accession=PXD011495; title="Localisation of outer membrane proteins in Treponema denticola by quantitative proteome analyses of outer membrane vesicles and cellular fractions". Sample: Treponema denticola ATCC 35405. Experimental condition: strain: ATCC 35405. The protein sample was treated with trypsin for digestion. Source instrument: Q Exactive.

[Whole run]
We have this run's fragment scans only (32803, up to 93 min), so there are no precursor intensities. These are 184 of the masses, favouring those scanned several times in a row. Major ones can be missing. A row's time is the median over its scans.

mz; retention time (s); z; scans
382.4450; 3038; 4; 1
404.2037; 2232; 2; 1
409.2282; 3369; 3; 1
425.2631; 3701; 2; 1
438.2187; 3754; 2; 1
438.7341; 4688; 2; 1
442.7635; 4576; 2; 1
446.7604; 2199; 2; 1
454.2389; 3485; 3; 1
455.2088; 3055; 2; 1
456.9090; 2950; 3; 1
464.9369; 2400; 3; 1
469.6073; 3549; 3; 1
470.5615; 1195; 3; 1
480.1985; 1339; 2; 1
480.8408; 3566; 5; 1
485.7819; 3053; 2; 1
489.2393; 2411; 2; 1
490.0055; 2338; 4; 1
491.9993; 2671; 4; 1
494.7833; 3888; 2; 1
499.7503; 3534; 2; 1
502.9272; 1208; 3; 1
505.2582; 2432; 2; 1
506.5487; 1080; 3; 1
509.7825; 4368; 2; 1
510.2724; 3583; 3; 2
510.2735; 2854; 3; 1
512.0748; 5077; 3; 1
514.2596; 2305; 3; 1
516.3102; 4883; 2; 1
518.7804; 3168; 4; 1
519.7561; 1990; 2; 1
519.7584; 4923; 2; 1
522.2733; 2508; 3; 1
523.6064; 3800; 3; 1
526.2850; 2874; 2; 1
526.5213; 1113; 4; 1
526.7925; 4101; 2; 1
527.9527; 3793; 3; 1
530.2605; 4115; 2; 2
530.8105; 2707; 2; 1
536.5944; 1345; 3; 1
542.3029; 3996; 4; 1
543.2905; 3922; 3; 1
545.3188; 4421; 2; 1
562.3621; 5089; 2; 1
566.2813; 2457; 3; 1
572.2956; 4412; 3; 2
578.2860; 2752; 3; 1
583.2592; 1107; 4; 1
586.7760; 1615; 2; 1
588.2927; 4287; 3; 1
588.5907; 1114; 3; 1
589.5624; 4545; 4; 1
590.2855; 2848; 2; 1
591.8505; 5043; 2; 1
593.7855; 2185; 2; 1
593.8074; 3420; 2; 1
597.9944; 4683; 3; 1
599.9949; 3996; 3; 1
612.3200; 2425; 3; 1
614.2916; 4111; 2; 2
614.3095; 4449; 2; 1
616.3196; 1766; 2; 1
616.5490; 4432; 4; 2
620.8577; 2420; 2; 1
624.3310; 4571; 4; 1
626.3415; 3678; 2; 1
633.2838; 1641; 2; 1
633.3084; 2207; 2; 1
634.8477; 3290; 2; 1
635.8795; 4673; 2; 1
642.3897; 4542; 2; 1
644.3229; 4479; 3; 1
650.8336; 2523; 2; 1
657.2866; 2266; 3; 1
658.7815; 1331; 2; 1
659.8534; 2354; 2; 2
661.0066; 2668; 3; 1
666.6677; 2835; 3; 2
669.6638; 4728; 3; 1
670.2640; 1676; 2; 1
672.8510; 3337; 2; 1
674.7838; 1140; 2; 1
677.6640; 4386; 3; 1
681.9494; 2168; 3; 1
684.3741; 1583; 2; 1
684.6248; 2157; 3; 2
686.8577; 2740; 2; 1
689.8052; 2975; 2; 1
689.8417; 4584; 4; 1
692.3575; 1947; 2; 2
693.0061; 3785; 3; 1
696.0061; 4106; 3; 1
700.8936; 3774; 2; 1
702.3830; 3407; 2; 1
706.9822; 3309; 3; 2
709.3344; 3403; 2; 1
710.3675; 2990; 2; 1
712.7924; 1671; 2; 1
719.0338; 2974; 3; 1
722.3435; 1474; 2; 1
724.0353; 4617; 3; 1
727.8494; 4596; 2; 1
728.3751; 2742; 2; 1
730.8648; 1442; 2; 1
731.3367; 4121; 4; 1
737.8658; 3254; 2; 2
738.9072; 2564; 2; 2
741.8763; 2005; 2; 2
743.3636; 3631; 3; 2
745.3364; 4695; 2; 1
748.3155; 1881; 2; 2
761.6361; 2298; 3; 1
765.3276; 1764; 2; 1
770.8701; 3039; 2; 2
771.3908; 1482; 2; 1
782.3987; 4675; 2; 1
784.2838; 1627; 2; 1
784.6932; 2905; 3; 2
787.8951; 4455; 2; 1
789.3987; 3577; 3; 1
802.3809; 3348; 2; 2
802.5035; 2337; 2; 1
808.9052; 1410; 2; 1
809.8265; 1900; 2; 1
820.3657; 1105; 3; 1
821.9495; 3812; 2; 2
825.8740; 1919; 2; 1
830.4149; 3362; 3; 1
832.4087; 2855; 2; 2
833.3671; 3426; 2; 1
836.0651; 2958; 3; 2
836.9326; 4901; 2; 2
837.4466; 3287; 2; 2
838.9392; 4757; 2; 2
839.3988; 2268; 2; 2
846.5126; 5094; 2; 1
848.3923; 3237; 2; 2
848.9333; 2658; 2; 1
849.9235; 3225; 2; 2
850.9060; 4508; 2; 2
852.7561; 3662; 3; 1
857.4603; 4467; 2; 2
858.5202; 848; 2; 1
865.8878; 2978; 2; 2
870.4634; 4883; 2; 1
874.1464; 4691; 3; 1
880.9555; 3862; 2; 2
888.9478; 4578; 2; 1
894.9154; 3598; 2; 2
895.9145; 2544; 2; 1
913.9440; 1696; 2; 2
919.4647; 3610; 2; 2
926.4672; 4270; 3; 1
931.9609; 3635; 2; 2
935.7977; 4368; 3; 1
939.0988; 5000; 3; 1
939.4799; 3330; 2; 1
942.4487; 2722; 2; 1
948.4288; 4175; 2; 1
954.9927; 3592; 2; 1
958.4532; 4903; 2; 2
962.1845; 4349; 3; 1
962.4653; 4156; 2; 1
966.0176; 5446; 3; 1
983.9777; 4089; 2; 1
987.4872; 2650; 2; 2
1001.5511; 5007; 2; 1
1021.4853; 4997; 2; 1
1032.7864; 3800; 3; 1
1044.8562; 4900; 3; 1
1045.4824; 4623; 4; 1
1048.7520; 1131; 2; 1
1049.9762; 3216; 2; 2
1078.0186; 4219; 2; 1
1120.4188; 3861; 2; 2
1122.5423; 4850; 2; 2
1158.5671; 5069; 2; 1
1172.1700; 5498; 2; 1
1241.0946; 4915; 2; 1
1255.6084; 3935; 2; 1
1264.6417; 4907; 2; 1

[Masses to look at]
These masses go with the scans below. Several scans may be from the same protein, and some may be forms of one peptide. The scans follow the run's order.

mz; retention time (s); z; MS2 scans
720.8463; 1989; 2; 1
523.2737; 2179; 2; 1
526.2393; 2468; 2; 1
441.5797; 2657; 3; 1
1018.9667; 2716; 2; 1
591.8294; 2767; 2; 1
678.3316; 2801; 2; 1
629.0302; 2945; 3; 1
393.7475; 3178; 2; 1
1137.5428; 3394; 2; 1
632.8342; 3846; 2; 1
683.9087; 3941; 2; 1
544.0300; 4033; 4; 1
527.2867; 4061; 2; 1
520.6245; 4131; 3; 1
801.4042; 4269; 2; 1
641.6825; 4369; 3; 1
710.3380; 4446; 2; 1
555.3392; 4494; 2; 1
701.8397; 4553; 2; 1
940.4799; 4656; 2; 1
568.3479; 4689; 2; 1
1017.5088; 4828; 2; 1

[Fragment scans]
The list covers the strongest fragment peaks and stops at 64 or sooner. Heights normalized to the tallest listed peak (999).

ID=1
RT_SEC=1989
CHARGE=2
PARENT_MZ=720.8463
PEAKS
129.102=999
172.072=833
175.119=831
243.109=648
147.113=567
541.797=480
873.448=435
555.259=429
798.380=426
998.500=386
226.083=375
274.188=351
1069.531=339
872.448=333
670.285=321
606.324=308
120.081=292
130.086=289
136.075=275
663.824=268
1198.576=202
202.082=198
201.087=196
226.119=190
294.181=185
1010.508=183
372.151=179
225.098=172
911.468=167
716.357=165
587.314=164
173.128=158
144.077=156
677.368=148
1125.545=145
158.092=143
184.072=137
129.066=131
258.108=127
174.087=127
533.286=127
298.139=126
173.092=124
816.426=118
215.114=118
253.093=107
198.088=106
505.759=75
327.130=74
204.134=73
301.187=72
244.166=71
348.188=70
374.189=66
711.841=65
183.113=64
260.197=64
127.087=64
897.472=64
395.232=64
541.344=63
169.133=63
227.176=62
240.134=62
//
First choice: NGAEASIKDC[Carbamidomethyl]TFK, probability 0.99
Source protein: Right handed beta helix domain-containing protein (TDE_2313, Q73KA6)
Peak identities:
| m/z | ion |
|---|---|
| 147.113 | y(1) |
| 294.181 | y(2) |
| 395.232 | y(3) |
| 555.259 | y(4) |
| 670.285 | y(5) |
| 798.380 | y(6) |
| 911.468 | y(7) |
| 998.500 | y(8) |
| 1069.531 | y(9) |
| 1198.576 | y(10) |
| 663.824 | y(12)++ |
| 172.072 | b(2) |
| 243.109 | b(3) |
| 372.151 | b(4) |
| 129.102 | y(1)-H2O |
| 130.086 | y(1)-NH3 |
| 225.098 | b(3)-H2O |
| 226.083 | b(3)-NH3 |
| 144.077 | a(2) |
| 215.114 | a(3) |
| 711.841 | parent-H2O++ |
| 129.066 | int(GA) |
| 173.092 | int(AE-CO) |
| 201.087 | int(AE) |
| 258.108 | int(GAE) |
| 120.081 | F immonium |

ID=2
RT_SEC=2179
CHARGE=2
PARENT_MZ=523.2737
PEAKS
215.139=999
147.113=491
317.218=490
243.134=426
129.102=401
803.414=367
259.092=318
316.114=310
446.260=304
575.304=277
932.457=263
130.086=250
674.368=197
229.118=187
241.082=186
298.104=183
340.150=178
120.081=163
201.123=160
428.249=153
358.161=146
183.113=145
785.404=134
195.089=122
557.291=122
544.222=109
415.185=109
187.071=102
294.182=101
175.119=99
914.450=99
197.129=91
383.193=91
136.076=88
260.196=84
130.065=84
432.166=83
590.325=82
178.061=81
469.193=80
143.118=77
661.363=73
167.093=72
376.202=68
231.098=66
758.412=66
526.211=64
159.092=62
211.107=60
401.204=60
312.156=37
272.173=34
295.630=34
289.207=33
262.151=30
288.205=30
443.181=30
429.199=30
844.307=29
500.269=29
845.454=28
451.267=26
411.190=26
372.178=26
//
First choice: IEEVEEGIK, probability 0.99
Source protein: Alcohol dehydrogenase, iron-containing (TDE_1915, Q73LF0)
Peak identities:
| m/z | ion |
|---|---|
| 147.113 | y(1) |
| 260.196 | y(2) |
| 317.218 | y(3) |
| 446.260 | y(4) |
| 575.304 | y(5) |
| 674.368 | y(6) |
| 803.414 | y(7) |
| 932.457 | y(8) |
| 243.134 | b(2) |
| 372.178 | b(3) |
| 129.102 | y(1)-H2O |
| 130.086 | y(1)-NH3 |
| 428.249 | y(4)-H2O |
| 557.291 | y(5)-H2O |
| 785.404 | y(7)-H2O |
| 914.450 | y(8)-H2O |
| 215.139 | a(2) |
| 187.071 | int(EG) |
| 201.123 | int(EV-CO) |
| 211.107 | int(EV-H2O) |
| 229.118 | int(EV) |
| 231.098 | int(EE-CO) |
| 241.082 | int(EE-H2O) |
| 259.092 | int(EE) |
| 298.104 | int(EEG-H2O) |
| 316.114 | int(EEG) |
| 340.150 | int(EEV-H2O) |
| 358.161 | int(EEV) |
| 415.185 | int(VEEG) |
| 429.199 | int(EEGI) |

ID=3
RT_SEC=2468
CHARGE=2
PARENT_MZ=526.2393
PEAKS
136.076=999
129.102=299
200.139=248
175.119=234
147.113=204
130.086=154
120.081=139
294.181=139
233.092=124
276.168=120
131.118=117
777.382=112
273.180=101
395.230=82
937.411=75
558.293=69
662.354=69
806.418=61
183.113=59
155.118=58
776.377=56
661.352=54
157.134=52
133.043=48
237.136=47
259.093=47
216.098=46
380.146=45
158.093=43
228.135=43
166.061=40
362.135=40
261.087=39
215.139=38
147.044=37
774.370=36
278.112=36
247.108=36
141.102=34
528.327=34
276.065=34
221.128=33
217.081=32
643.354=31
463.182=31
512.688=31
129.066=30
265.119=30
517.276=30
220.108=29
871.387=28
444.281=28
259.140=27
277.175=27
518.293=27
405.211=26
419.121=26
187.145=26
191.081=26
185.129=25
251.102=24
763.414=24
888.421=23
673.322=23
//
First choice: YNTDYTFK, probability 0.99
Source protein: Right handed beta helix domain-containing protein (TDE_2313, Q73KA6)
Peak identities:
| m/z | ion |
|---|---|
| 147.113 | y(1) |
| 294.181 | y(2) |
| 395.230 | y(3) |
| 558.293 | y(4) |
| 673.322 | y(5) |
| 774.370 | y(6) |
| 888.421 | y(7) |
| 278.112 | b(2) |
| 129.102 | y(1)-H2O |
| 130.086 | y(1)-NH3 |
| 871.387 | y(7)-NH3 |
| 261.087 | b(2)-NH3 |
| 362.135 | b(3)-NH3 |
| 216.098 | int(NT) |
| 217.081 | int(TD) |
| 247.108 | int(YT-H2O) |
| 265.119 | int(YT) |
| 380.146 | int(TDY) |
| 120.081 | F immonium |
| 136.076 | Y immonium |

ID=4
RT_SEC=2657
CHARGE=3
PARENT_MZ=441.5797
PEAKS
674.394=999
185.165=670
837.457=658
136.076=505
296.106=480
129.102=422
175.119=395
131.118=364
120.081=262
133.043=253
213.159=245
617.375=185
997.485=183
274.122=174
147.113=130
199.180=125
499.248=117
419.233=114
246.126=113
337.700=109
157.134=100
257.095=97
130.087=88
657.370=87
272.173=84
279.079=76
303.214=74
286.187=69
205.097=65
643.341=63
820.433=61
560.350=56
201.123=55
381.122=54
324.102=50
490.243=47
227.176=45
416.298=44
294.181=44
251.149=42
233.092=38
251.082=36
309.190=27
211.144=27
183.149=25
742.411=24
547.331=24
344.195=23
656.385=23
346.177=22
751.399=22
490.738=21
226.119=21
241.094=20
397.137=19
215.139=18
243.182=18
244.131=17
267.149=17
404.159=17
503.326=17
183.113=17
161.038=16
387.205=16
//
First choice: VLLC[Carbamidomethyl]YGGGSIKR, probability 0.99
Source protein: Alcohol dehydrogenase, iron-containing (TDE_1915, Q73LF0)
Peak identities:
| m/z | ion |
|---|---|
| 175.119 | y(1) |
| 303.214 | y(2) |
| 416.298 | y(3) |
| 503.326 | y(4) |
| 560.350 | y(5) |
| 617.375 | y(6) |
| 309.190 | y(6)++ |
| 674.394 | y(7) |
| 337.700 | y(7)++ |
| 837.457 | y(8) |
| 419.233 | y(8)++ |
| 997.485 | y(9) |
| 499.248 | y(9)++ |
| 213.159 | b(2) |
| 286.187 | y(2)-NH3 |
| 656.385 | y(7)-H2O |
| 657.370 | y(7)-NH3 |
| 820.433 | y(8)-NH3 |
| 490.243 | y(9)-H2O++ |
| 490.738 | y(9)-NH3++ |
| 185.165 | a(2) |
| 183.113 | int(SI-H2O) |
| 199.180 | int(LL-CO) |
| 201.123 | int(SI) |
| 227.176 | int(LL) |
| 246.126 | int(LC[Carbamidomethyl]-CO) |
| 274.122 | int(LC[Carbamidomethyl]) |
| 296.106 | int(C[Carbamidomethyl]Y-CO) |
| 324.102 | int(C[Carbamidomethyl]Y) |
| 381.122 | int(C[Carbamidomethyl]YG) |
| 387.205 | int(LLC[Carbamidomethyl]) |
| 133.043 | C(cam) immonium |
| 136.076 | Y immonium |

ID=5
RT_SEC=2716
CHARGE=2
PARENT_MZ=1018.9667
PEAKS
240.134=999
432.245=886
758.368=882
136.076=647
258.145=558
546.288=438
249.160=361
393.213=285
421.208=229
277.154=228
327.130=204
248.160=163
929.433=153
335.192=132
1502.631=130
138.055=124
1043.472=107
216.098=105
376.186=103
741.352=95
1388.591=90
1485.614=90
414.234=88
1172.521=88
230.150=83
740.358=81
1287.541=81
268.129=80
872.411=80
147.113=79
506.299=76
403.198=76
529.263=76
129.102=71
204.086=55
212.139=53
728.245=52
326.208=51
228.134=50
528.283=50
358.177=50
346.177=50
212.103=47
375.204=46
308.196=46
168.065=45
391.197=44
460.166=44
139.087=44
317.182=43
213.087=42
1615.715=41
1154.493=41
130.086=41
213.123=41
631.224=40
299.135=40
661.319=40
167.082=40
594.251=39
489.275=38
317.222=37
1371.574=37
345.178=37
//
First choice: GSLYINTDENGNPDNPSTK at M+1, probability 0.99
Source protein: Right handed beta helix domain-containing protein (TDE_2313, Q73KA6)
Peak identities:
| m/z | ion |
|---|---|
| 147.113 | y(1) |
| 248.160 | y(2) |
| 335.192 | y(3) |
| 432.245 | y(4) |
| 546.288 | y(5) |
| 661.319 | y(6) |
| 758.368 | y(7) |
| 872.411 | y(8) |
| 929.433 | y(9) |
| 1043.472 | y(10) |
| 1172.521 | y(11) |
| 1287.541 | y(12) |
| 1388.591 | y(13) |
| 1502.631 | y(14) |
| 1615.715 | y(15) |
| 258.145 | b(3) |
| 421.208 | b(4) |
| 129.102 | y(1)-H2O |
| 130.086 | y(1)-NH3 |
| 317.182 | y(3)-H2O |
| 414.234 | y(4)-H2O |
| 528.283 | y(5)-H2O |
| 529.263 | y(5)-NH3 |
| 740.358 | y(7)-H2O |
| 1371.574 | y(13)-NH3 |
| 1485.614 | y(14)-NH3 |
| 240.134 | b(3)-H2O |
| 403.198 | b(4)-H2O |
| 230.150 | a(3) |
| 393.213 | a(4) |
| 212.103 | int(NP) |
| 213.087 | int(PD) |
| 216.098 | int(NT) |
| 228.134 | int(IN) |
| 249.160 | int(LY-CO) |
| 277.154 | int(LY) |
| 299.135 | int(NPS) |
| 327.130 | int(NPD) |
| 391.197 | int(YIN) |
| 460.166 | int(NTDE) |
| 136.076 | Y immonium |

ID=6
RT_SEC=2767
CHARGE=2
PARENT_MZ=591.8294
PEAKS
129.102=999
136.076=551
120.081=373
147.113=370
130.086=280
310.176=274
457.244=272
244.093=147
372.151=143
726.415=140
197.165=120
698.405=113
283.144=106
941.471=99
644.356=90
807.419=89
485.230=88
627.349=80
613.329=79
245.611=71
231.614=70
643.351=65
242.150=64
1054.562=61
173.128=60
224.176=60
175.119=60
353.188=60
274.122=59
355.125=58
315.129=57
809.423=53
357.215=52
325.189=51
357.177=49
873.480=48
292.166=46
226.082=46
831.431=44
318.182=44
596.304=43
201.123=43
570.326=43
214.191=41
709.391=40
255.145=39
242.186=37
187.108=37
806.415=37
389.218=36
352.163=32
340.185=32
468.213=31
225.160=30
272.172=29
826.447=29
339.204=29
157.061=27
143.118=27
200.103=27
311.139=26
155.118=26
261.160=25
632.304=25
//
First choice: KLDQAGIFYK, probability 0.99
Source protein: Alcohol dehydrogenase, iron-containing (TDE_1915, Q73LF0)
Peak identities:
| m/z | ion |
|---|---|
| 147.113 | y(1) |
| 310.176 | y(2) |
| 457.244 | y(3) |
| 570.326 | y(4) |
| 627.349 | y(5) |
| 826.447 | y(7) |
| 941.471 | y(8) |
| 1054.562 | y(9) |
| 242.186 | b(2) |
| 357.215 | b(3) |
| 613.329 | b(6) |
| 726.415 | b(7) |
| 873.480 | b(8) |
| 129.102 | y(1)-H2O |
| 130.086 | y(1)-NH3 |
| 292.166 | y(2)-H2O |
| 809.423 | y(7)-NH3 |
| 224.176 | b(2)-H2O |
| 225.160 | b(2)-NH3 |
| 339.204 | b(3)-H2O |
| 340.185 | b(3)-NH3 |
| 596.304 | b(6)-NH3 |
| 709.391 | b(7)-NH3 |
| 214.191 | a(2) |
| 200.103 | int(QA) |
| 242.150 | int(AGI) |
| 244.093 | int(DQ) |
| 261.160 | int(IF) |
| 283.144 | int(FY-CO) |
| 311.139 | int(FY) |
| 315.129 | int(DQA) |
| 318.182 | int(GIF) |
| 357.177 | int(LDQ) |
| 372.151 | int(DQAG) |
| 389.218 | int(AGIF) |
| 120.081 | F immonium |
| 136.076 | Y immonium |

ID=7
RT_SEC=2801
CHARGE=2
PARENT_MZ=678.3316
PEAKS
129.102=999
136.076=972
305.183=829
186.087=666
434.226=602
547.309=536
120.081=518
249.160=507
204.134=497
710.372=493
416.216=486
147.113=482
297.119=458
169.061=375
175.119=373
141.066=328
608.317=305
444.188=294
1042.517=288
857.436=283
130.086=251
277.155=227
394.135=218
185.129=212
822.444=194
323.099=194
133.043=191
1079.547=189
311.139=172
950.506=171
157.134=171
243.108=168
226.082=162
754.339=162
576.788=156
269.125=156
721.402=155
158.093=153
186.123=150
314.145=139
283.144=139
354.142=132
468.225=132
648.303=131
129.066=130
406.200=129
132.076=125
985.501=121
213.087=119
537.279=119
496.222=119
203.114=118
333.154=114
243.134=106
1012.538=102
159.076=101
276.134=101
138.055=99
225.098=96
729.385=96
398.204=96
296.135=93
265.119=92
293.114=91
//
First choice: ANQGGAFYIETGK, probability 0.99
Source protein: Right handed beta helix domain-containing protein (TDE_2313, Q73KA6)
Peak identities:
| m/z | ion |
|---|---|
| 147.113 | y(1) |
| 204.134 | y(2) |
| 305.183 | y(3) |
| 434.226 | y(4) |
| 547.309 | y(5) |
| 710.372 | y(6) |
| 857.436 | y(7) |
| 985.501 | y(9) |
| 1042.517 | y(10) |
| 186.087 | b(2) |
| 314.145 | b(3) |
| 129.102 | y(1)-H2O |
| 130.086 | y(1)-NH3 |
| 186.123 | y(2)-H2O |
| 416.216 | y(4)-H2O |
| 576.788 | y(11)-H2O++ |
| 169.061 | b(2)-NH3 |
| 296.135 | b(3)-H2O |
| 297.119 | b(3)-NH3 |
| 354.142 | b(4)-NH3 |
| 158.093 | a(2) |
| 129.066 | int(GA) |
| 141.066 | int(TG-H2O) |
| 159.076 | int(TG) |
| 243.108 | int(NQ) |
| 243.134 | int(IE) |
| 276.134 | int(GAF) |
| 283.144 | int(FY-CO) |
| 311.139 | int(FY) |
| 333.154 | int(GGAF) |
| 120.081 | F immonium |
| 136.076 | Y immonium |
Probable co-eluting peptide: IYEQTIAAYQR (2+), giving y(1) 175.119, b(2) 277.155, b(3) 406.200, y(4) 537.279, y(5) 608.317, y(6) 721.402, y(7) 822.444, y(8) 950.506, y(9) 1079.547

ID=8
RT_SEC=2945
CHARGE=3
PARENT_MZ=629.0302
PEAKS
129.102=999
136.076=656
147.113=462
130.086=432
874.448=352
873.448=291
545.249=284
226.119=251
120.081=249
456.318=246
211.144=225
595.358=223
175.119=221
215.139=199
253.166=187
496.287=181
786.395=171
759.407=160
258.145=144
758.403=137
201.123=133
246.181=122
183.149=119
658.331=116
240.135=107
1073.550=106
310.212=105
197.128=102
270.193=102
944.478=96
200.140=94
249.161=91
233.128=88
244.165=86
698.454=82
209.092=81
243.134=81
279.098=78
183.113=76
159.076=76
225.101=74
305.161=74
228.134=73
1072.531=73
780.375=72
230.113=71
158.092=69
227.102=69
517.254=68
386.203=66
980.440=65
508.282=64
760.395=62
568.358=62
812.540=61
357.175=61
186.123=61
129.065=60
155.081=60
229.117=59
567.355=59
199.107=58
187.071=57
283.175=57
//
First choice: IRPEVYDAQINKPLVK at M+2, probability 0.99
Source protein: Right handed beta helix domain-containing protein (TDE_2313, Q73KA6)
Peak identities:
| m/z | ion |
|---|---|
| 147.113 | y(1) |
| 246.181 | y(2) |
| 456.318 | y(4) |
| 698.454 | y(6) |
| 270.193 | b(2) |
| 496.287 | b(4) |
| 595.358 | b(5) |
| 873.448 | b(7) |
| 944.478 | b(8) |
| 1072.531 | b(9) |
| 129.102 | y(1)-H2O |
| 130.086 | y(1)-NH3 |
| 253.166 | b(2)-NH3 |
| 175.119 | b(3)-H2O++ |
| 240.135 | b(4)-NH3++ |
| 310.212 | int(PLV) |
| 136.076 | Y immonium |
| 874.448 | b(7) 13C |

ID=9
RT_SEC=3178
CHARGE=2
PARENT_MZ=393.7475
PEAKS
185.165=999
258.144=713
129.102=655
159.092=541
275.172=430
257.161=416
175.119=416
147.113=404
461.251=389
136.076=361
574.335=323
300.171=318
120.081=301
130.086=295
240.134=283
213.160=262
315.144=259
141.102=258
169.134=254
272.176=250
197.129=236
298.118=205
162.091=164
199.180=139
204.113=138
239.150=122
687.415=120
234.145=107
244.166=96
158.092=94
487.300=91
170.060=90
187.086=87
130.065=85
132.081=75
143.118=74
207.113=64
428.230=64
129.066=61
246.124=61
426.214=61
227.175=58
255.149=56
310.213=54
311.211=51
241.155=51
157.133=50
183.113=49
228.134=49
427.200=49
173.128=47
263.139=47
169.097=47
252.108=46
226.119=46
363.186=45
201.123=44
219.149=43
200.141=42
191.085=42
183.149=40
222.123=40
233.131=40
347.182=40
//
First choice: unassigned

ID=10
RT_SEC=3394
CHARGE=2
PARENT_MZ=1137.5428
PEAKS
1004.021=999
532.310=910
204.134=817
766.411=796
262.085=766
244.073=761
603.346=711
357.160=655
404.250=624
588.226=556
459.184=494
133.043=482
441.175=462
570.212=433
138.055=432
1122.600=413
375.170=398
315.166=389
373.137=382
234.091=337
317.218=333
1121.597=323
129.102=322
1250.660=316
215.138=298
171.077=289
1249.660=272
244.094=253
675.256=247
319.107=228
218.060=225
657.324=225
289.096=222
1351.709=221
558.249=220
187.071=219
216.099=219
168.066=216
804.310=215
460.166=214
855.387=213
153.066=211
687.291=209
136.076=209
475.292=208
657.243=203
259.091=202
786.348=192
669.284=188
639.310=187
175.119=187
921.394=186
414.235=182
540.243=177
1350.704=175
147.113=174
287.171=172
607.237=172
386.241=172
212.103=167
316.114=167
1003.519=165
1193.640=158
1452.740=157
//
First choice: C[Carbamidomethyl]TITGC[Carbamidomethyl]QTTGAGGGAIYAGASLGK at M+2, probability 0.99
Source protein: Right handed beta helix domain-containing protein (TDE_2313, Q73KA6)
Peak identities:
| m/z | ion |
|---|---|
| 147.113 | y(1) |
| 204.134 | y(2) |
| 317.218 | y(3) |
| 404.250 | y(4) |
| 475.292 | y(5) |
| 532.310 | y(6) |
| 603.346 | y(7) |
| 766.411 | y(8) |
| 1121.597 | y(13) |
| 1249.660 | y(15) |
| 1350.704 | y(16) |
| 262.085 | b(2) |
| 375.170 | b(3) |
| 129.102 | y(1)-H2O |
| 386.241 | y(4)-H2O |
| 244.073 | b(2)-H2O |
| 357.160 | b(3)-H2O |
| 675.256 | b(6)-H2O |
| 804.310 | b(7)-NH3 |
| 133.043 | a(1) |
| 234.091 | a(2) |
| 215.138 | int(TI) |
| 216.099 | int(GAS) |
| 218.060 | int(GC[Carbamidomethyl]) |
| 289.096 | int(C[Carbamidomethyl]Q) |
| 319.107 | int(TGC[Carbamidomethyl]) |
| 136.076 | Y immonium |
| 1122.600 | y(13) 13C |
| 1250.660 | y(15) 13C |
| 1351.709 | y(16) 13C |

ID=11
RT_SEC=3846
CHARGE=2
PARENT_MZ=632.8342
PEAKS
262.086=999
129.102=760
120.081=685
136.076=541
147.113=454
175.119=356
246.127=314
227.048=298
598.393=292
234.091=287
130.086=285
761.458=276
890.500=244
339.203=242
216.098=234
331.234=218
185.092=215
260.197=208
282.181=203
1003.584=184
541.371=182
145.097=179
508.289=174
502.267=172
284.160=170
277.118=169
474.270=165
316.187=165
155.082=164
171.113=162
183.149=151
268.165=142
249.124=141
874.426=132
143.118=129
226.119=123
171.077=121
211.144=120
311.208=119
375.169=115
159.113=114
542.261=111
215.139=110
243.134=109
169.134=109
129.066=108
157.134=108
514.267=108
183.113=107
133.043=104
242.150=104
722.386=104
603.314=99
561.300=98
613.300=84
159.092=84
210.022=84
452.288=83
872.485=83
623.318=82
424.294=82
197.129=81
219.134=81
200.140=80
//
First choice: TC[Carbamidomethyl]IEYGPLAIK, probability 0.99
Source protein: Alcohol dehydrogenase, iron-containing (TDE_1915, Q73LF0)
Peak identities:
| m/z | ion |
|---|---|
| 147.113 | y(1) |
| 260.197 | y(2) |
| 331.234 | y(3) |
| 541.371 | y(5) |
| 598.393 | y(6) |
| 761.458 | y(7) |
| 890.500 | y(8) |
| 1003.584 | y(9) |
| 262.086 | b(2) |
| 375.169 | b(3) |
| 129.102 | y(1)-H2O |
| 130.086 | y(1)-NH3 |
| 872.485 | y(8)-H2O |
| 234.091 | a(2) |
| 268.165 | int(GPL) |
| 282.181 | int(PLA) |
| 339.203 | int(GPLA) |
| 133.043 | C(cam) immonium |
| 136.076 | Y immonium |

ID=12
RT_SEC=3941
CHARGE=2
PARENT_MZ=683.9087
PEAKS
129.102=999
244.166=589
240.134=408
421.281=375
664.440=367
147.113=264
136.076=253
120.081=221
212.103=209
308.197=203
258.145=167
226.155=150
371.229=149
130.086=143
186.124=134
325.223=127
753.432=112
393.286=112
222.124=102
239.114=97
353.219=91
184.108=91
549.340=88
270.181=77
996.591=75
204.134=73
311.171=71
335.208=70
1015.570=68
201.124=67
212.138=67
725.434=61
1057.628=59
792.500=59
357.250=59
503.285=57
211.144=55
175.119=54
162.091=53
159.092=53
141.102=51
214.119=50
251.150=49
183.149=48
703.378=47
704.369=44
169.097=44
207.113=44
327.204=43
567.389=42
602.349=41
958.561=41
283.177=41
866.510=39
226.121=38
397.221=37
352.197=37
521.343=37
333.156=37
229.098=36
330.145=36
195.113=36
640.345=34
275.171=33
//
First choice: EKLGFGAPPLLPK, probability 0.99
Source protein: Alcohol dehydrogenase, iron-containing (TDE_1915, Q73LF0)
Peak identities:
| m/z | ion |
|---|---|
| 147.113 | y(1) |
| 244.166 | y(2) |
| 357.250 | y(3) |
| 567.389 | y(5) |
| 664.440 | y(6) |
| 792.500 | y(8) |
| 996.591 | y(10) |
| 258.145 | b(2) |
| 371.229 | b(3) |
| 703.378 | b(7) |
| 352.197 | b(7)++ |
| 129.102 | y(1)-H2O |
| 130.086 | y(1)-NH3 |
| 226.155 | y(2)-H2O |
| 240.134 | b(2)-H2O |
| 353.219 | b(3)-H2O |
| 602.349 | b(12)-NH3++ |
| 226.121 | int(GAP) |
| 308.197 | int(PPL) |
| 333.156 | int(GFGA) |
| 421.281 | int(PPLL) |
| 120.081 | F immonium |

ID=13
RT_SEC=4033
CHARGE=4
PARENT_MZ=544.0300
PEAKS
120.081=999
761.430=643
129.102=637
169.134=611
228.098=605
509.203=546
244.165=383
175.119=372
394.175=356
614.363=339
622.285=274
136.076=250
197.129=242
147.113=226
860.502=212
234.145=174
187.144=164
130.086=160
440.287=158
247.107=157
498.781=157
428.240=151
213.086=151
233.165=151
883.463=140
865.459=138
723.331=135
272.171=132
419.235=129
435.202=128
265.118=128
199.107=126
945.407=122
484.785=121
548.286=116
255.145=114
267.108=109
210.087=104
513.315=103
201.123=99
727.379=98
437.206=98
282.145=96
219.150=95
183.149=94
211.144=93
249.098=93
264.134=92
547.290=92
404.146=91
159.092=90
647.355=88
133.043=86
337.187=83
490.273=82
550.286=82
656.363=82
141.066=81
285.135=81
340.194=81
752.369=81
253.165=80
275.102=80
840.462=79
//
First choice: EHKLDFILPVGGGSTIDC[Carbamidomethyl]SK, probability 0.90
Source protein: Alcohol dehydrogenase, iron-containing (TDE_1915, Q73LF0)
Peak identities:
| m/z | ion |
|---|---|
| 147.113 | y(1) |
| 234.145 | y(2) |
| 394.175 | y(3) |
| 509.203 | y(4) |
| 622.285 | y(5) |
| 723.331 | y(6) |
| 267.108 | b(2) |
| 883.463 | b(7) |
| 498.781 | b(8)++ |
| 129.102 | y(1)-H2O |
| 130.086 | y(1)-NH3 |
| 249.098 | b(2)-H2O |
| 490.273 | b(4)-H2O |
| 752.369 | b(6)-H2O |
| 865.459 | b(7)-H2O |
| 120.081 | F immonium |
| 133.043 | C(cam) immonium |

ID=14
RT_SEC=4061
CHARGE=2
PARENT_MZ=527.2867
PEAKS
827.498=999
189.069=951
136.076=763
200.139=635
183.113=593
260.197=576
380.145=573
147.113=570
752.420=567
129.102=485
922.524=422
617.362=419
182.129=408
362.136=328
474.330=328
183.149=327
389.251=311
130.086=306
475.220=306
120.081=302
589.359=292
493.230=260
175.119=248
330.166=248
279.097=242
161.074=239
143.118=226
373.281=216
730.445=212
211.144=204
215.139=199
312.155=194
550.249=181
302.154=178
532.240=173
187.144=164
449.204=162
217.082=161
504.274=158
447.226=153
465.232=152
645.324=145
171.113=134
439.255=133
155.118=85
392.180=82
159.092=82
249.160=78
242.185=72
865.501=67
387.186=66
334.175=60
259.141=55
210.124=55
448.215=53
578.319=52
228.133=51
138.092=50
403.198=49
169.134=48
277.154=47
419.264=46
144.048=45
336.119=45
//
First choice: MGLYDTIIK, probability 0.99
Source protein: Alcohol dehydrogenase, iron-containing (TDE_1915, Q73LF0)
Peak identities:
| m/z | ion |
|---|---|
| 147.113 | y(1) |
| 260.197 | y(2) |
| 373.281 | y(3) |
| 474.330 | y(4) |
| 589.359 | y(5) |
| 752.420 | y(6) |
| 865.501 | y(7) |
| 922.524 | y(8) |
| 189.069 | b(2) |
| 302.154 | b(3) |
| 129.102 | y(1)-H2O |
| 130.086 | y(1)-NH3 |
| 242.185 | y(2)-H2O |
| 161.074 | a(2) |
| 312.155 | int(DTI-H2O) |
| 330.166 | int(DTI) |
| 334.175 | int(GLY) |
| 362.136 | int(YDT-H2O) |
| 380.145 | int(YDT) |
| 392.180 | int(LYD) |
| 449.204 | int(GLYD) |
| 493.230 | int(LYDT) |
| 136.076 | Y immonium |
Probable co-eluting peptide: QVPLLDITR (2+), giving y(1) 175.119, b(2) 228.133, y(3) 389.251, y(5) 617.362, y(6) 730.445, y(7) 827.498

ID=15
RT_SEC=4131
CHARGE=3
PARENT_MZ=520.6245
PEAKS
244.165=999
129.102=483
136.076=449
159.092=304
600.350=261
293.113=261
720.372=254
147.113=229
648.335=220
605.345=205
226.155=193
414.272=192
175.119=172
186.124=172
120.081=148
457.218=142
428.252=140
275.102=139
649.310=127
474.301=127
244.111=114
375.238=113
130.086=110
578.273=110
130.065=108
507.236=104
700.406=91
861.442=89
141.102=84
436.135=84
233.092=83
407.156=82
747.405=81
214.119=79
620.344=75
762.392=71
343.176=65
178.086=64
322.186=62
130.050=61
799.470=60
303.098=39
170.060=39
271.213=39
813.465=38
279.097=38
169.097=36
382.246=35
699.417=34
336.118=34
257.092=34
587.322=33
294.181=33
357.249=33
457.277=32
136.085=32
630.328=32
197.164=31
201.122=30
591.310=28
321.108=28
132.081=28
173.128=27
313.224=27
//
First choice: KIADYGVNVWGLPK, probability 0.99
Source protein: Alcohol dehydrogenase, iron-containing (TDE_1915, Q73LF0)
Peak identities:
| m/z | ion |
|---|---|
| 147.113 | y(1) |
| 244.165 | y(2) |
| 357.249 | y(3) |
| 414.272 | y(4) |
| 600.350 | y(5) |
| 699.417 | y(6) |
| 813.465 | y(7) |
| 313.224 | b(3) |
| 428.252 | b(4) |
| 591.310 | b(5) |
| 648.335 | b(6) |
| 747.405 | b(7) |
| 861.442 | b(8) |
| 129.102 | y(1)-H2O |
| 130.086 | y(1)-NH3 |
| 226.155 | y(2)-H2O |
| 630.328 | b(6)-H2O |
| 620.344 | a(6) |
| 186.124 | int(VN-CO) |
| 214.119 | int(VN) |
| 279.097 | int(DY) |
| 336.118 | int(DYG) |
| 343.176 | int(VWG) |
| 407.156 | int(ADYG) |
| 457.218 | int(NVWG) |
| 136.076 | Y immonium |
| 159.092 | W immonium |

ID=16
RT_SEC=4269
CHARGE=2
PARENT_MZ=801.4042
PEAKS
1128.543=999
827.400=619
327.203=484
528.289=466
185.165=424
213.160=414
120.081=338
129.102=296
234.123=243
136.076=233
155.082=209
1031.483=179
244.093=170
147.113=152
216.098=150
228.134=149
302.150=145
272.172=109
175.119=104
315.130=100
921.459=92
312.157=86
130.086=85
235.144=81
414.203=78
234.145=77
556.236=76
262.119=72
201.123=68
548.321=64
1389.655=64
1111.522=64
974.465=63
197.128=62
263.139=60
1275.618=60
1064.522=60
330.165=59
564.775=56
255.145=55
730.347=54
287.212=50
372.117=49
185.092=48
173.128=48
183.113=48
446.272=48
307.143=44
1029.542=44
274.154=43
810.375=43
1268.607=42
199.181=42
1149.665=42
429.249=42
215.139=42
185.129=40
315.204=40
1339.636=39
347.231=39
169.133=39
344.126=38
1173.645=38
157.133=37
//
First choice: VINFPGFPSDQQPR, probability 0.99
Source protein: Right handed beta helix domain-containing protein (TDE_2313, Q73KA6)
Peak identities:
| m/z | ion |
|---|---|
| 175.119 | y(1) |
| 272.172 | y(2) |
| 528.289 | y(4) |
| 730.347 | y(6) |
| 827.400 | y(7) |
| 414.203 | y(7)++ |
| 974.465 | y(8) |
| 1031.483 | y(9) |
| 1128.543 | y(10) |
| 564.775 | y(10)++ |
| 1275.618 | y(11) |
| 1389.655 | y(12) |
| 213.160 | b(2) |
| 327.203 | b(3) |
| 255.145 | y(2)-NH3 |
| 810.375 | y(7)-NH3 |
| 1111.522 | y(10)-NH3 |
| 185.165 | a(2) |
| 155.082 | int(PG) |
| 185.092 | int(PS) |
| 216.098 | int(DQ-CO) |
| 228.134 | int(IN) |
| 234.123 | int(NF-CO) |
| 244.093 | int(DQ) |
| 262.119 | int(NF) |
| 302.150 | int(FPG) |
| 556.236 | int(PSDQQ) |
| 120.081 | F immonium |

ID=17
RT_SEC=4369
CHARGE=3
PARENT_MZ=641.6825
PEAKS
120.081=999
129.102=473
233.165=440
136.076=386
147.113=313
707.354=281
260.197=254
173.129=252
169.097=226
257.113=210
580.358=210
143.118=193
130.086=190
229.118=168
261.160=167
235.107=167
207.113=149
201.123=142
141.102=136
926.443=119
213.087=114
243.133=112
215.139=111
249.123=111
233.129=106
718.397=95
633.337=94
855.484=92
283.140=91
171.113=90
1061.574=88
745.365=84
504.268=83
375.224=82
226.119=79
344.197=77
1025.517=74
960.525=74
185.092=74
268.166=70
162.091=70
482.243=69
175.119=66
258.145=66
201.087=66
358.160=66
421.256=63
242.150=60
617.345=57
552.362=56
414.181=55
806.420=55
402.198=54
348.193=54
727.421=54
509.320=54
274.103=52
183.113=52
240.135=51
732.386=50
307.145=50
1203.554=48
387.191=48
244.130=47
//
First choice: IFTVTGDKTELTLEDLK, probability 0.99
Source protein: Right handed beta helix domain-containing protein (TDE_2313, Q73KA6)
Peak identities:
| m/z | ion |
|---|---|
| 147.113 | y(1) |
| 260.197 | y(2) |
| 375.224 | y(3) |
| 504.268 | y(4) |
| 617.345 | y(5) |
| 718.397 | y(6) |
| 960.525 | y(8) |
| 1061.574 | y(9) |
| 261.160 | b(2) |
| 129.102 | y(1)-H2O |
| 130.086 | y(1)-NH3 |
| 344.197 | b(3)-H2O |
| 233.165 | a(2) |
| 240.135 | int(VTG-H2O) |
| 258.145 | int(VTG) |
| 274.103 | int(TGD) |
| 348.193 | int(FTV) |
| 358.160 | int(LED) |
| 402.198 | int(TGDK) |
| 120.081 | F immonium |

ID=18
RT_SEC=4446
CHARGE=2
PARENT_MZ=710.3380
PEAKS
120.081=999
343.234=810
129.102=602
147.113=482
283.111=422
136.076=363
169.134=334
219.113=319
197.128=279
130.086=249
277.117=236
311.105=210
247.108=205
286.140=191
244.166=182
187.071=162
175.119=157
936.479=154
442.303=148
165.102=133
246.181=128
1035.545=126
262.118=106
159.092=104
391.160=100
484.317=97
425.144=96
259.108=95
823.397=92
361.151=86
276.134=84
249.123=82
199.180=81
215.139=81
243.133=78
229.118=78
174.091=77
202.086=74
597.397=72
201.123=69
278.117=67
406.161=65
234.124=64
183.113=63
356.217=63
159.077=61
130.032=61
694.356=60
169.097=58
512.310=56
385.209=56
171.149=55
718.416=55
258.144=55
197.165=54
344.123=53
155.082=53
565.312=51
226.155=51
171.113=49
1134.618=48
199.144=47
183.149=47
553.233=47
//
First choice: M[Oxidation]YNFEFEVPVK at M+1, probability 0.99
Source protein: Alcohol dehydrogenase, iron-containing (TDE_1915, Q73LF0)
Peak identities:
| m/z | ion |
|---|---|
| 147.113 | y(1) |
| 246.181 | y(2) |
| 343.234 | y(3) |
| 442.303 | y(4) |
| 718.416 | y(6) |
| 311.105 | b(2) |
| 425.144 | b(3) |
| 129.102 | y(1)-H2O |
| 130.086 | y(1)-NH3 |
| 247.108 | b(2)-CH4SO |
| 361.151 | b(3)-CH4SO |
| 283.111 | a(2) |
| 169.134 | int(VP-CO) |
| 197.128 | int(VP) |
| 201.123 | int(EV-CO) |
| 229.118 | int(EV) |
| 234.124 | int(NF-CO) |
| 249.123 | int(FE-CO) |
| 259.108 | int(FE-H2O) |
| 262.118 | int(NF) |
| 277.117 | int(FE) |
| 391.160 | int(NFE) |
| 406.161 | int(EFE) |
| 553.233 | int(FEFE) |
| 120.081 | F immonium |
| 136.076 | Y immonium |

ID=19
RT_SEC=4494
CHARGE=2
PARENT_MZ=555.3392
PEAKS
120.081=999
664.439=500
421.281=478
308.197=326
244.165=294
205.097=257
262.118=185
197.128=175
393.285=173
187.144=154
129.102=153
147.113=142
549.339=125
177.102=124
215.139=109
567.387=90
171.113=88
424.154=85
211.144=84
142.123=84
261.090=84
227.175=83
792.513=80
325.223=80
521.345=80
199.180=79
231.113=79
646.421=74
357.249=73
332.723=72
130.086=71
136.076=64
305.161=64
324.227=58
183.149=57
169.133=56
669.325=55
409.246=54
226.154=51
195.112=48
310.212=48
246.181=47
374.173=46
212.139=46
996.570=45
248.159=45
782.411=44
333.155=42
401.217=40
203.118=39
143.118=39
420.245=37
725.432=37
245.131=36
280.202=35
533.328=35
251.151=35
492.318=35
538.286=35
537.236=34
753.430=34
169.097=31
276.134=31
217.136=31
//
Compared with scan 12, the neutral mass is about 257.14 Da lighter. Recurring here: that scan's y(1), y(2), y(3), y(5) and y(6).
First choice: LGFGAPPLLPK, probability 0.99
Source protein: Alcohol dehydrogenase, iron-containing (TDE_1915, Q73LF0)
Peak identities:
| m/z | ion |
|---|---|
| 147.113 | y(1) |
| 244.165 | y(2) |
| 357.249 | y(3) |
| 567.387 | y(5) |
| 664.439 | y(6) |
| 332.723 | y(6)++ |
| 171.113 | b(2) |
| 753.430 | b(8) |
| 129.102 | y(1)-H2O |
| 130.086 | y(1)-NH3 |
| 226.154 | y(2)-H2O |
| 143.118 | a(2) |
| 725.432 | a(8) |
| 262.118 | int(GFG) |
| 276.134 | int(FGA) |
| 308.197 | int(PPL) |
| 324.227 | int(PLL) |
| 333.155 | int(GFGA) |
| 421.281 | int(PPLL) |
| 120.081 | F immonium |
Probable co-eluting peptide: ITLLMEYVK (2+), giving b(2) 215.139, y(2) 246.181, y(3) 409.246, y(4) 538.286, y(5) 669.325, y(6) 782.411

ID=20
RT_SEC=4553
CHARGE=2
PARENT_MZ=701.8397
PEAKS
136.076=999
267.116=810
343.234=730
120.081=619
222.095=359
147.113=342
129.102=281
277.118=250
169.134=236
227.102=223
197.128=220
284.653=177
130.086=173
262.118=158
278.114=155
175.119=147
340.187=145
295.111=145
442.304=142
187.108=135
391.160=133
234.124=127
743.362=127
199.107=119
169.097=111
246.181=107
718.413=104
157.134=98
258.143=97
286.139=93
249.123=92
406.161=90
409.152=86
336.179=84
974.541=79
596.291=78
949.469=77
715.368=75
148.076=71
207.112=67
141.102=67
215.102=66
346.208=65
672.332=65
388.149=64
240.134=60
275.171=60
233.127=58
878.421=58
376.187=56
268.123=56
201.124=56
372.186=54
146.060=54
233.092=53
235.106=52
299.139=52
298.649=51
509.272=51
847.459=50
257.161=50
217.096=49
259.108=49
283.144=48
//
First choice: MYNFEFEVPVK, probability 0.99
Source protein: Alcohol dehydrogenase, iron-containing (TDE_1915, Q73LF0)
Peak identities:
| m/z | ion |
|---|---|
| 147.113 | y(1) |
| 246.181 | y(2) |
| 343.234 | y(3) |
| 442.304 | y(4) |
| 718.413 | y(6) |
| 847.459 | y(7) |
| 295.111 | b(2) |
| 409.152 | b(3) |
| 129.102 | y(1)-H2O |
| 130.086 | y(1)-NH3 |
| 267.116 | a(2) |
| 169.134 | int(VP-CO) |
| 197.128 | int(VP) |
| 234.124 | int(NF-CO) |
| 249.123 | int(FE-CO) |
| 259.108 | int(FE-H2O) |
| 262.118 | int(NF) |
| 277.118 | int(FE) |
| 278.114 | int(YN) |
| 376.187 | int(FEV) |
| 388.149 | int(EFE-H2O) |
| 391.160 | int(NFE) |
| 406.161 | int(EFE) |
| 120.081 | F immonium |
| 136.076 | Y immonium |

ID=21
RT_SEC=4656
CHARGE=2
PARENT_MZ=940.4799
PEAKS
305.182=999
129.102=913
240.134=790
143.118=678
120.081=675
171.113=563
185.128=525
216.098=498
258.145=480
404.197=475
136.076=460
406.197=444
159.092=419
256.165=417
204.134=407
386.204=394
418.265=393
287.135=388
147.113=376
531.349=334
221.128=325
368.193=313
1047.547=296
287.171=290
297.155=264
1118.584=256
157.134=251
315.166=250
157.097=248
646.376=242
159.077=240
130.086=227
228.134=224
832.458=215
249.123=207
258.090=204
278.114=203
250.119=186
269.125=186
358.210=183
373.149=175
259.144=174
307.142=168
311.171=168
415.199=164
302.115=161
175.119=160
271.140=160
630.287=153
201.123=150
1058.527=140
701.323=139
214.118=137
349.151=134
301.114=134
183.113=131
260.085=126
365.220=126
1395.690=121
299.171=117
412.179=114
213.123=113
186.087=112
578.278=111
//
First choice: AVSAGVNYAGSAWDLITGK, probability 0.99
Source protein: Alcohol dehydrogenase, iron-containing (TDE_1915, Q73LF0)
Peak identities:
| m/z | ion |
|---|---|
| 147.113 | y(1) |
| 204.134 | y(2) |
| 305.182 | y(3) |
| 418.265 | y(4) |
| 531.349 | y(5) |
| 646.376 | y(6) |
| 832.458 | y(7) |
| 1047.547 | y(10) |
| 1118.584 | y(11) |
| 1395.690 | y(13) |
| 171.113 | b(2) |
| 258.145 | b(3) |
| 386.204 | b(5) |
| 129.102 | y(1)-H2O |
| 130.086 | y(1)-NH3 |
| 287.171 | y(3)-H2O |
| 240.134 | b(3)-H2O |
| 311.171 | b(4)-H2O |
| 368.193 | b(5)-H2O |
| 143.118 | a(2) |
| 358.210 | a(5) |
| 157.097 | int(GV) |
| 159.077 | int(SA) |
| 214.118 | int(VN) |
| 216.098 | int(SAG) |
| 228.134 | int(AGV) |
| 250.119 | int(NY-CO) |
| 271.140 | int(GVN) |
| 278.114 | int(NY) |
| 287.135 | int(AGSA) |
| 302.115 | int(WD) |
| 315.166 | int(VSAG) |
| 349.151 | int(NYA) |
| 373.149 | int(AWD) |
| 415.199 | int(WDL) |
| 136.076 | Y immonium |
| 159.092 | W immonium |

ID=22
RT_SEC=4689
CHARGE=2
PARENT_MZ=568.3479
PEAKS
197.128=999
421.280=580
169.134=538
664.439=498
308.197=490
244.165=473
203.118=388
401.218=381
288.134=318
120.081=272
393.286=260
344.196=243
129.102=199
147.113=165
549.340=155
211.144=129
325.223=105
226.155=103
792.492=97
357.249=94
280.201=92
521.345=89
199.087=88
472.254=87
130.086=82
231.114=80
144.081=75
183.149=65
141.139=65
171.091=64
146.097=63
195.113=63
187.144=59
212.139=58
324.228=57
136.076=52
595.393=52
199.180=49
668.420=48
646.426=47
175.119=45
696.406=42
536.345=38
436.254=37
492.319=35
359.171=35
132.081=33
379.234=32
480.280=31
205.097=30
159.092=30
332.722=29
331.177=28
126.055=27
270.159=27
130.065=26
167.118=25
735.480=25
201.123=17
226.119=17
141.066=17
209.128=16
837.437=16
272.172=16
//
Compared with scan 19, this peptide measures about 26.02 Da heavier. Shared peaks include that scan's y(1), y(2), y(3), y(6) and y(6)++. Shifted by that mass: scan 19's b(2) to 197.128.
First choice: [Delta:H(2)C(2)]-LGFGAPPLLPK, probability 0.90
Source protein: Alcohol dehydrogenase, iron-containing (TDE_1915, Q73LF0)
Peak identities:
| m/z | ion |
|---|---|
| 147.113 | y(1) |
| 244.165 | y(2) |
| 357.249 | y(3) |
| 664.439 | y(6) |
| 332.722 | y(6)++ |
| 735.480 | y(7) |
| 792.492 | y(8) |
| 197.128 | b(2) |
| 344.196 | b(3) |
| 401.218 | b(4) |
| 472.254 | b(5) |
| 129.102 | y(1)-H2O |
| 130.086 | y(1)-NH3 |
| 226.155 | y(2)-H2O |
| 169.134 | a(2) |
| 167.118 | int(PP-CO) |
| 183.149 | int(PL-CO) |
| 195.113 | int(PP) |
| 205.097 | int(GF) |
| 211.144 | int(PL) |
| 226.119 | int(GAP) |
| 308.197 | int(PPL) |
| 324.228 | int(PLL) |
| 379.234 | int(APPL) |
| 421.280 | int(PPLL) |
| 120.081 | F immonium |

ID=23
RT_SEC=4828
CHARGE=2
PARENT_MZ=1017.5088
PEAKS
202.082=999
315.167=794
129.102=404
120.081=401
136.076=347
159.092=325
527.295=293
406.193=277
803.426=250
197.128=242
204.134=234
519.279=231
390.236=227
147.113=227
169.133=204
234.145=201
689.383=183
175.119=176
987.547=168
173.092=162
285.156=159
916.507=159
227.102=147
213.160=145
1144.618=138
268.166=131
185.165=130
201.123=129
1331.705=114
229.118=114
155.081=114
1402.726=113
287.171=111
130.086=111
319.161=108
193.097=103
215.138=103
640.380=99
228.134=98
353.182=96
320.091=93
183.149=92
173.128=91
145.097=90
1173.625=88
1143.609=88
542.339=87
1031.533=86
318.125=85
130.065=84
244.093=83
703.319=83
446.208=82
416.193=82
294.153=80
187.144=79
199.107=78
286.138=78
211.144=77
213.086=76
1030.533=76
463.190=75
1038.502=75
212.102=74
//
First choice: SNLMWAGTWAINGLLSDGK, probability 0.99
Source protein: Alcohol dehydrogenase, iron-containing (TDE_1915, Q73LF0)
Peak identities:
| m/z | ion |
|---|---|
| 147.113 | y(1) |
| 204.134 | y(2) |
| 319.161 | y(3) |
| 406.193 | y(4) |
| 519.279 | y(5) |
| 689.383 | y(7) |
| 803.426 | y(8) |
| 916.507 | y(9) |
| 987.547 | y(10) |
| 1173.625 | y(11) |
| 1331.705 | y(13) |
| 1402.726 | y(14) |
| 202.082 | b(2) |
| 315.167 | b(3) |
| 446.208 | b(4) |
| 703.319 | b(6) |
| 129.102 | y(1)-H2O |
| 130.086 | y(1)-NH3 |
| 287.171 | a(3) |
| 173.128 | int(LS-CO) |
| 201.123 | int(LS) |
| 228.134 | int(NL) |
| 285.156 | int(ING) |
| 318.125 | int(MW) |
| 416.193 | int(WAGT) |
| 159.092 | W immonium |

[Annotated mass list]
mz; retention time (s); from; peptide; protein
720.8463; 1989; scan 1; NGAEASIKDC[Carbamidomethyl]TFK; Right handed beta helix domain-containing protein (Q73KA6)
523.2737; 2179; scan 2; IEEVEEGIK; Alcohol dehydrogenase, iron-containing (Q73LF0)
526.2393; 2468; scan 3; YNTDYTFK; Right handed beta helix domain-containing protein (Q73KA6)
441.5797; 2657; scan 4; VLLC[Carbamidomethyl]YGGGSIKR; Alcohol dehydrogenase, iron-containing (Q73LF0)
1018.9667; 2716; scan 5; GSLYINTDENGNPDNPSTK at M+1; Right handed beta helix domain-containing protein (Q73KA6)
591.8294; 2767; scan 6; KLDQAGIFYK; Alcohol dehydrogenase, iron-containing (Q73LF0)
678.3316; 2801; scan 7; ANQGGAFYIETGK; Right handed beta helix domain-containing protein (Q73KA6)
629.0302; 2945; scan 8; IRPEVYDAQINKPLVK at M+2; Right handed beta helix domain-containing protein (Q73KA6)
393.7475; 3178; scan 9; not assigned; -
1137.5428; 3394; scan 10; C[Carbamidomethyl]TITGC[Carbamidomethyl]QTTGAGGGAIYAGASLGK at M+2; Right handed beta helix domain-containing protein (Q73KA6)
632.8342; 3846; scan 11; TC[Carbamidomethyl]IEYGPLAIK; Alcohol dehydrogenase, iron-containing (Q73LF0)
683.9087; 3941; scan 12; EKLGFGAPPLLPK; Alcohol dehydrogenase, iron-containing (Q73LF0)
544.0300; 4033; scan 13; EHKLDFILPVGGGSTIDC[Carbamidomethyl]SK; Alcohol dehydrogenase, iron-containing (Q73LF0)
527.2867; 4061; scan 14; MGLYDTIIK; Alcohol dehydrogenase, iron-containing (Q73LF0)
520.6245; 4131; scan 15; KIADYGVNVWGLPK; Alcohol dehydrogenase, iron-containing (Q73LF0)
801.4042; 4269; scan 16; VINFPGFPSDQQPR; Right handed beta helix domain-containing protein (Q73KA6)
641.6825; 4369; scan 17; IFTVTGDKTELTLEDLK; Right handed beta helix domain-containing protein (Q73KA6)
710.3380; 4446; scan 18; M[Oxidation]YNFEFEVPVK at M+1; Alcohol dehydrogenase, iron-containing (Q73LF0)
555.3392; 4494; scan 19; LGFGAPPLLPK; Alcohol dehydrogenase, iron-containing (Q73LF0)
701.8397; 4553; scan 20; MYNFEFEVPVK; Alcohol dehydrogenase, iron-containing (Q73LF0)
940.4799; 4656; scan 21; AVSAGVNYAGSAWDLITGK; Alcohol dehydrogenase, iron-containing (Q73LF0)
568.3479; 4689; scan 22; [Delta:H(2)C(2)]-LGFGAPPLLPK; Alcohol dehydrogenase, iron-containing (Q73LF0)
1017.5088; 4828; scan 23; SNLMWAGTWAINGLLSDGK; Alcohol dehydrogenase, iron-containing (Q73LF0)

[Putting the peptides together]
- Scans 1, 3, 5, 7, 8, 10, 16 and 17: 8 peptides of Right handed beta helix domain-containing protein (TDE_2313, Q73KA6). These scans cover residues 95-116, 379-395, 450-473, 501-519, 619-631, 635-647 and 778-793 of its 834 residues.
- Scans 2, 4, 6, 11, 12, 13, 14, 15, 18, 19, 20, 21, 22 and 23: 12 peptides of Alcohol dehydrogenase, iron-containing (TDE_1915, Q73LF0). These scans cover residues 1-11, 33-63, 74-82, 86-124, 159-171, 223-233, 242-260 and 304-317 of its 391 residues.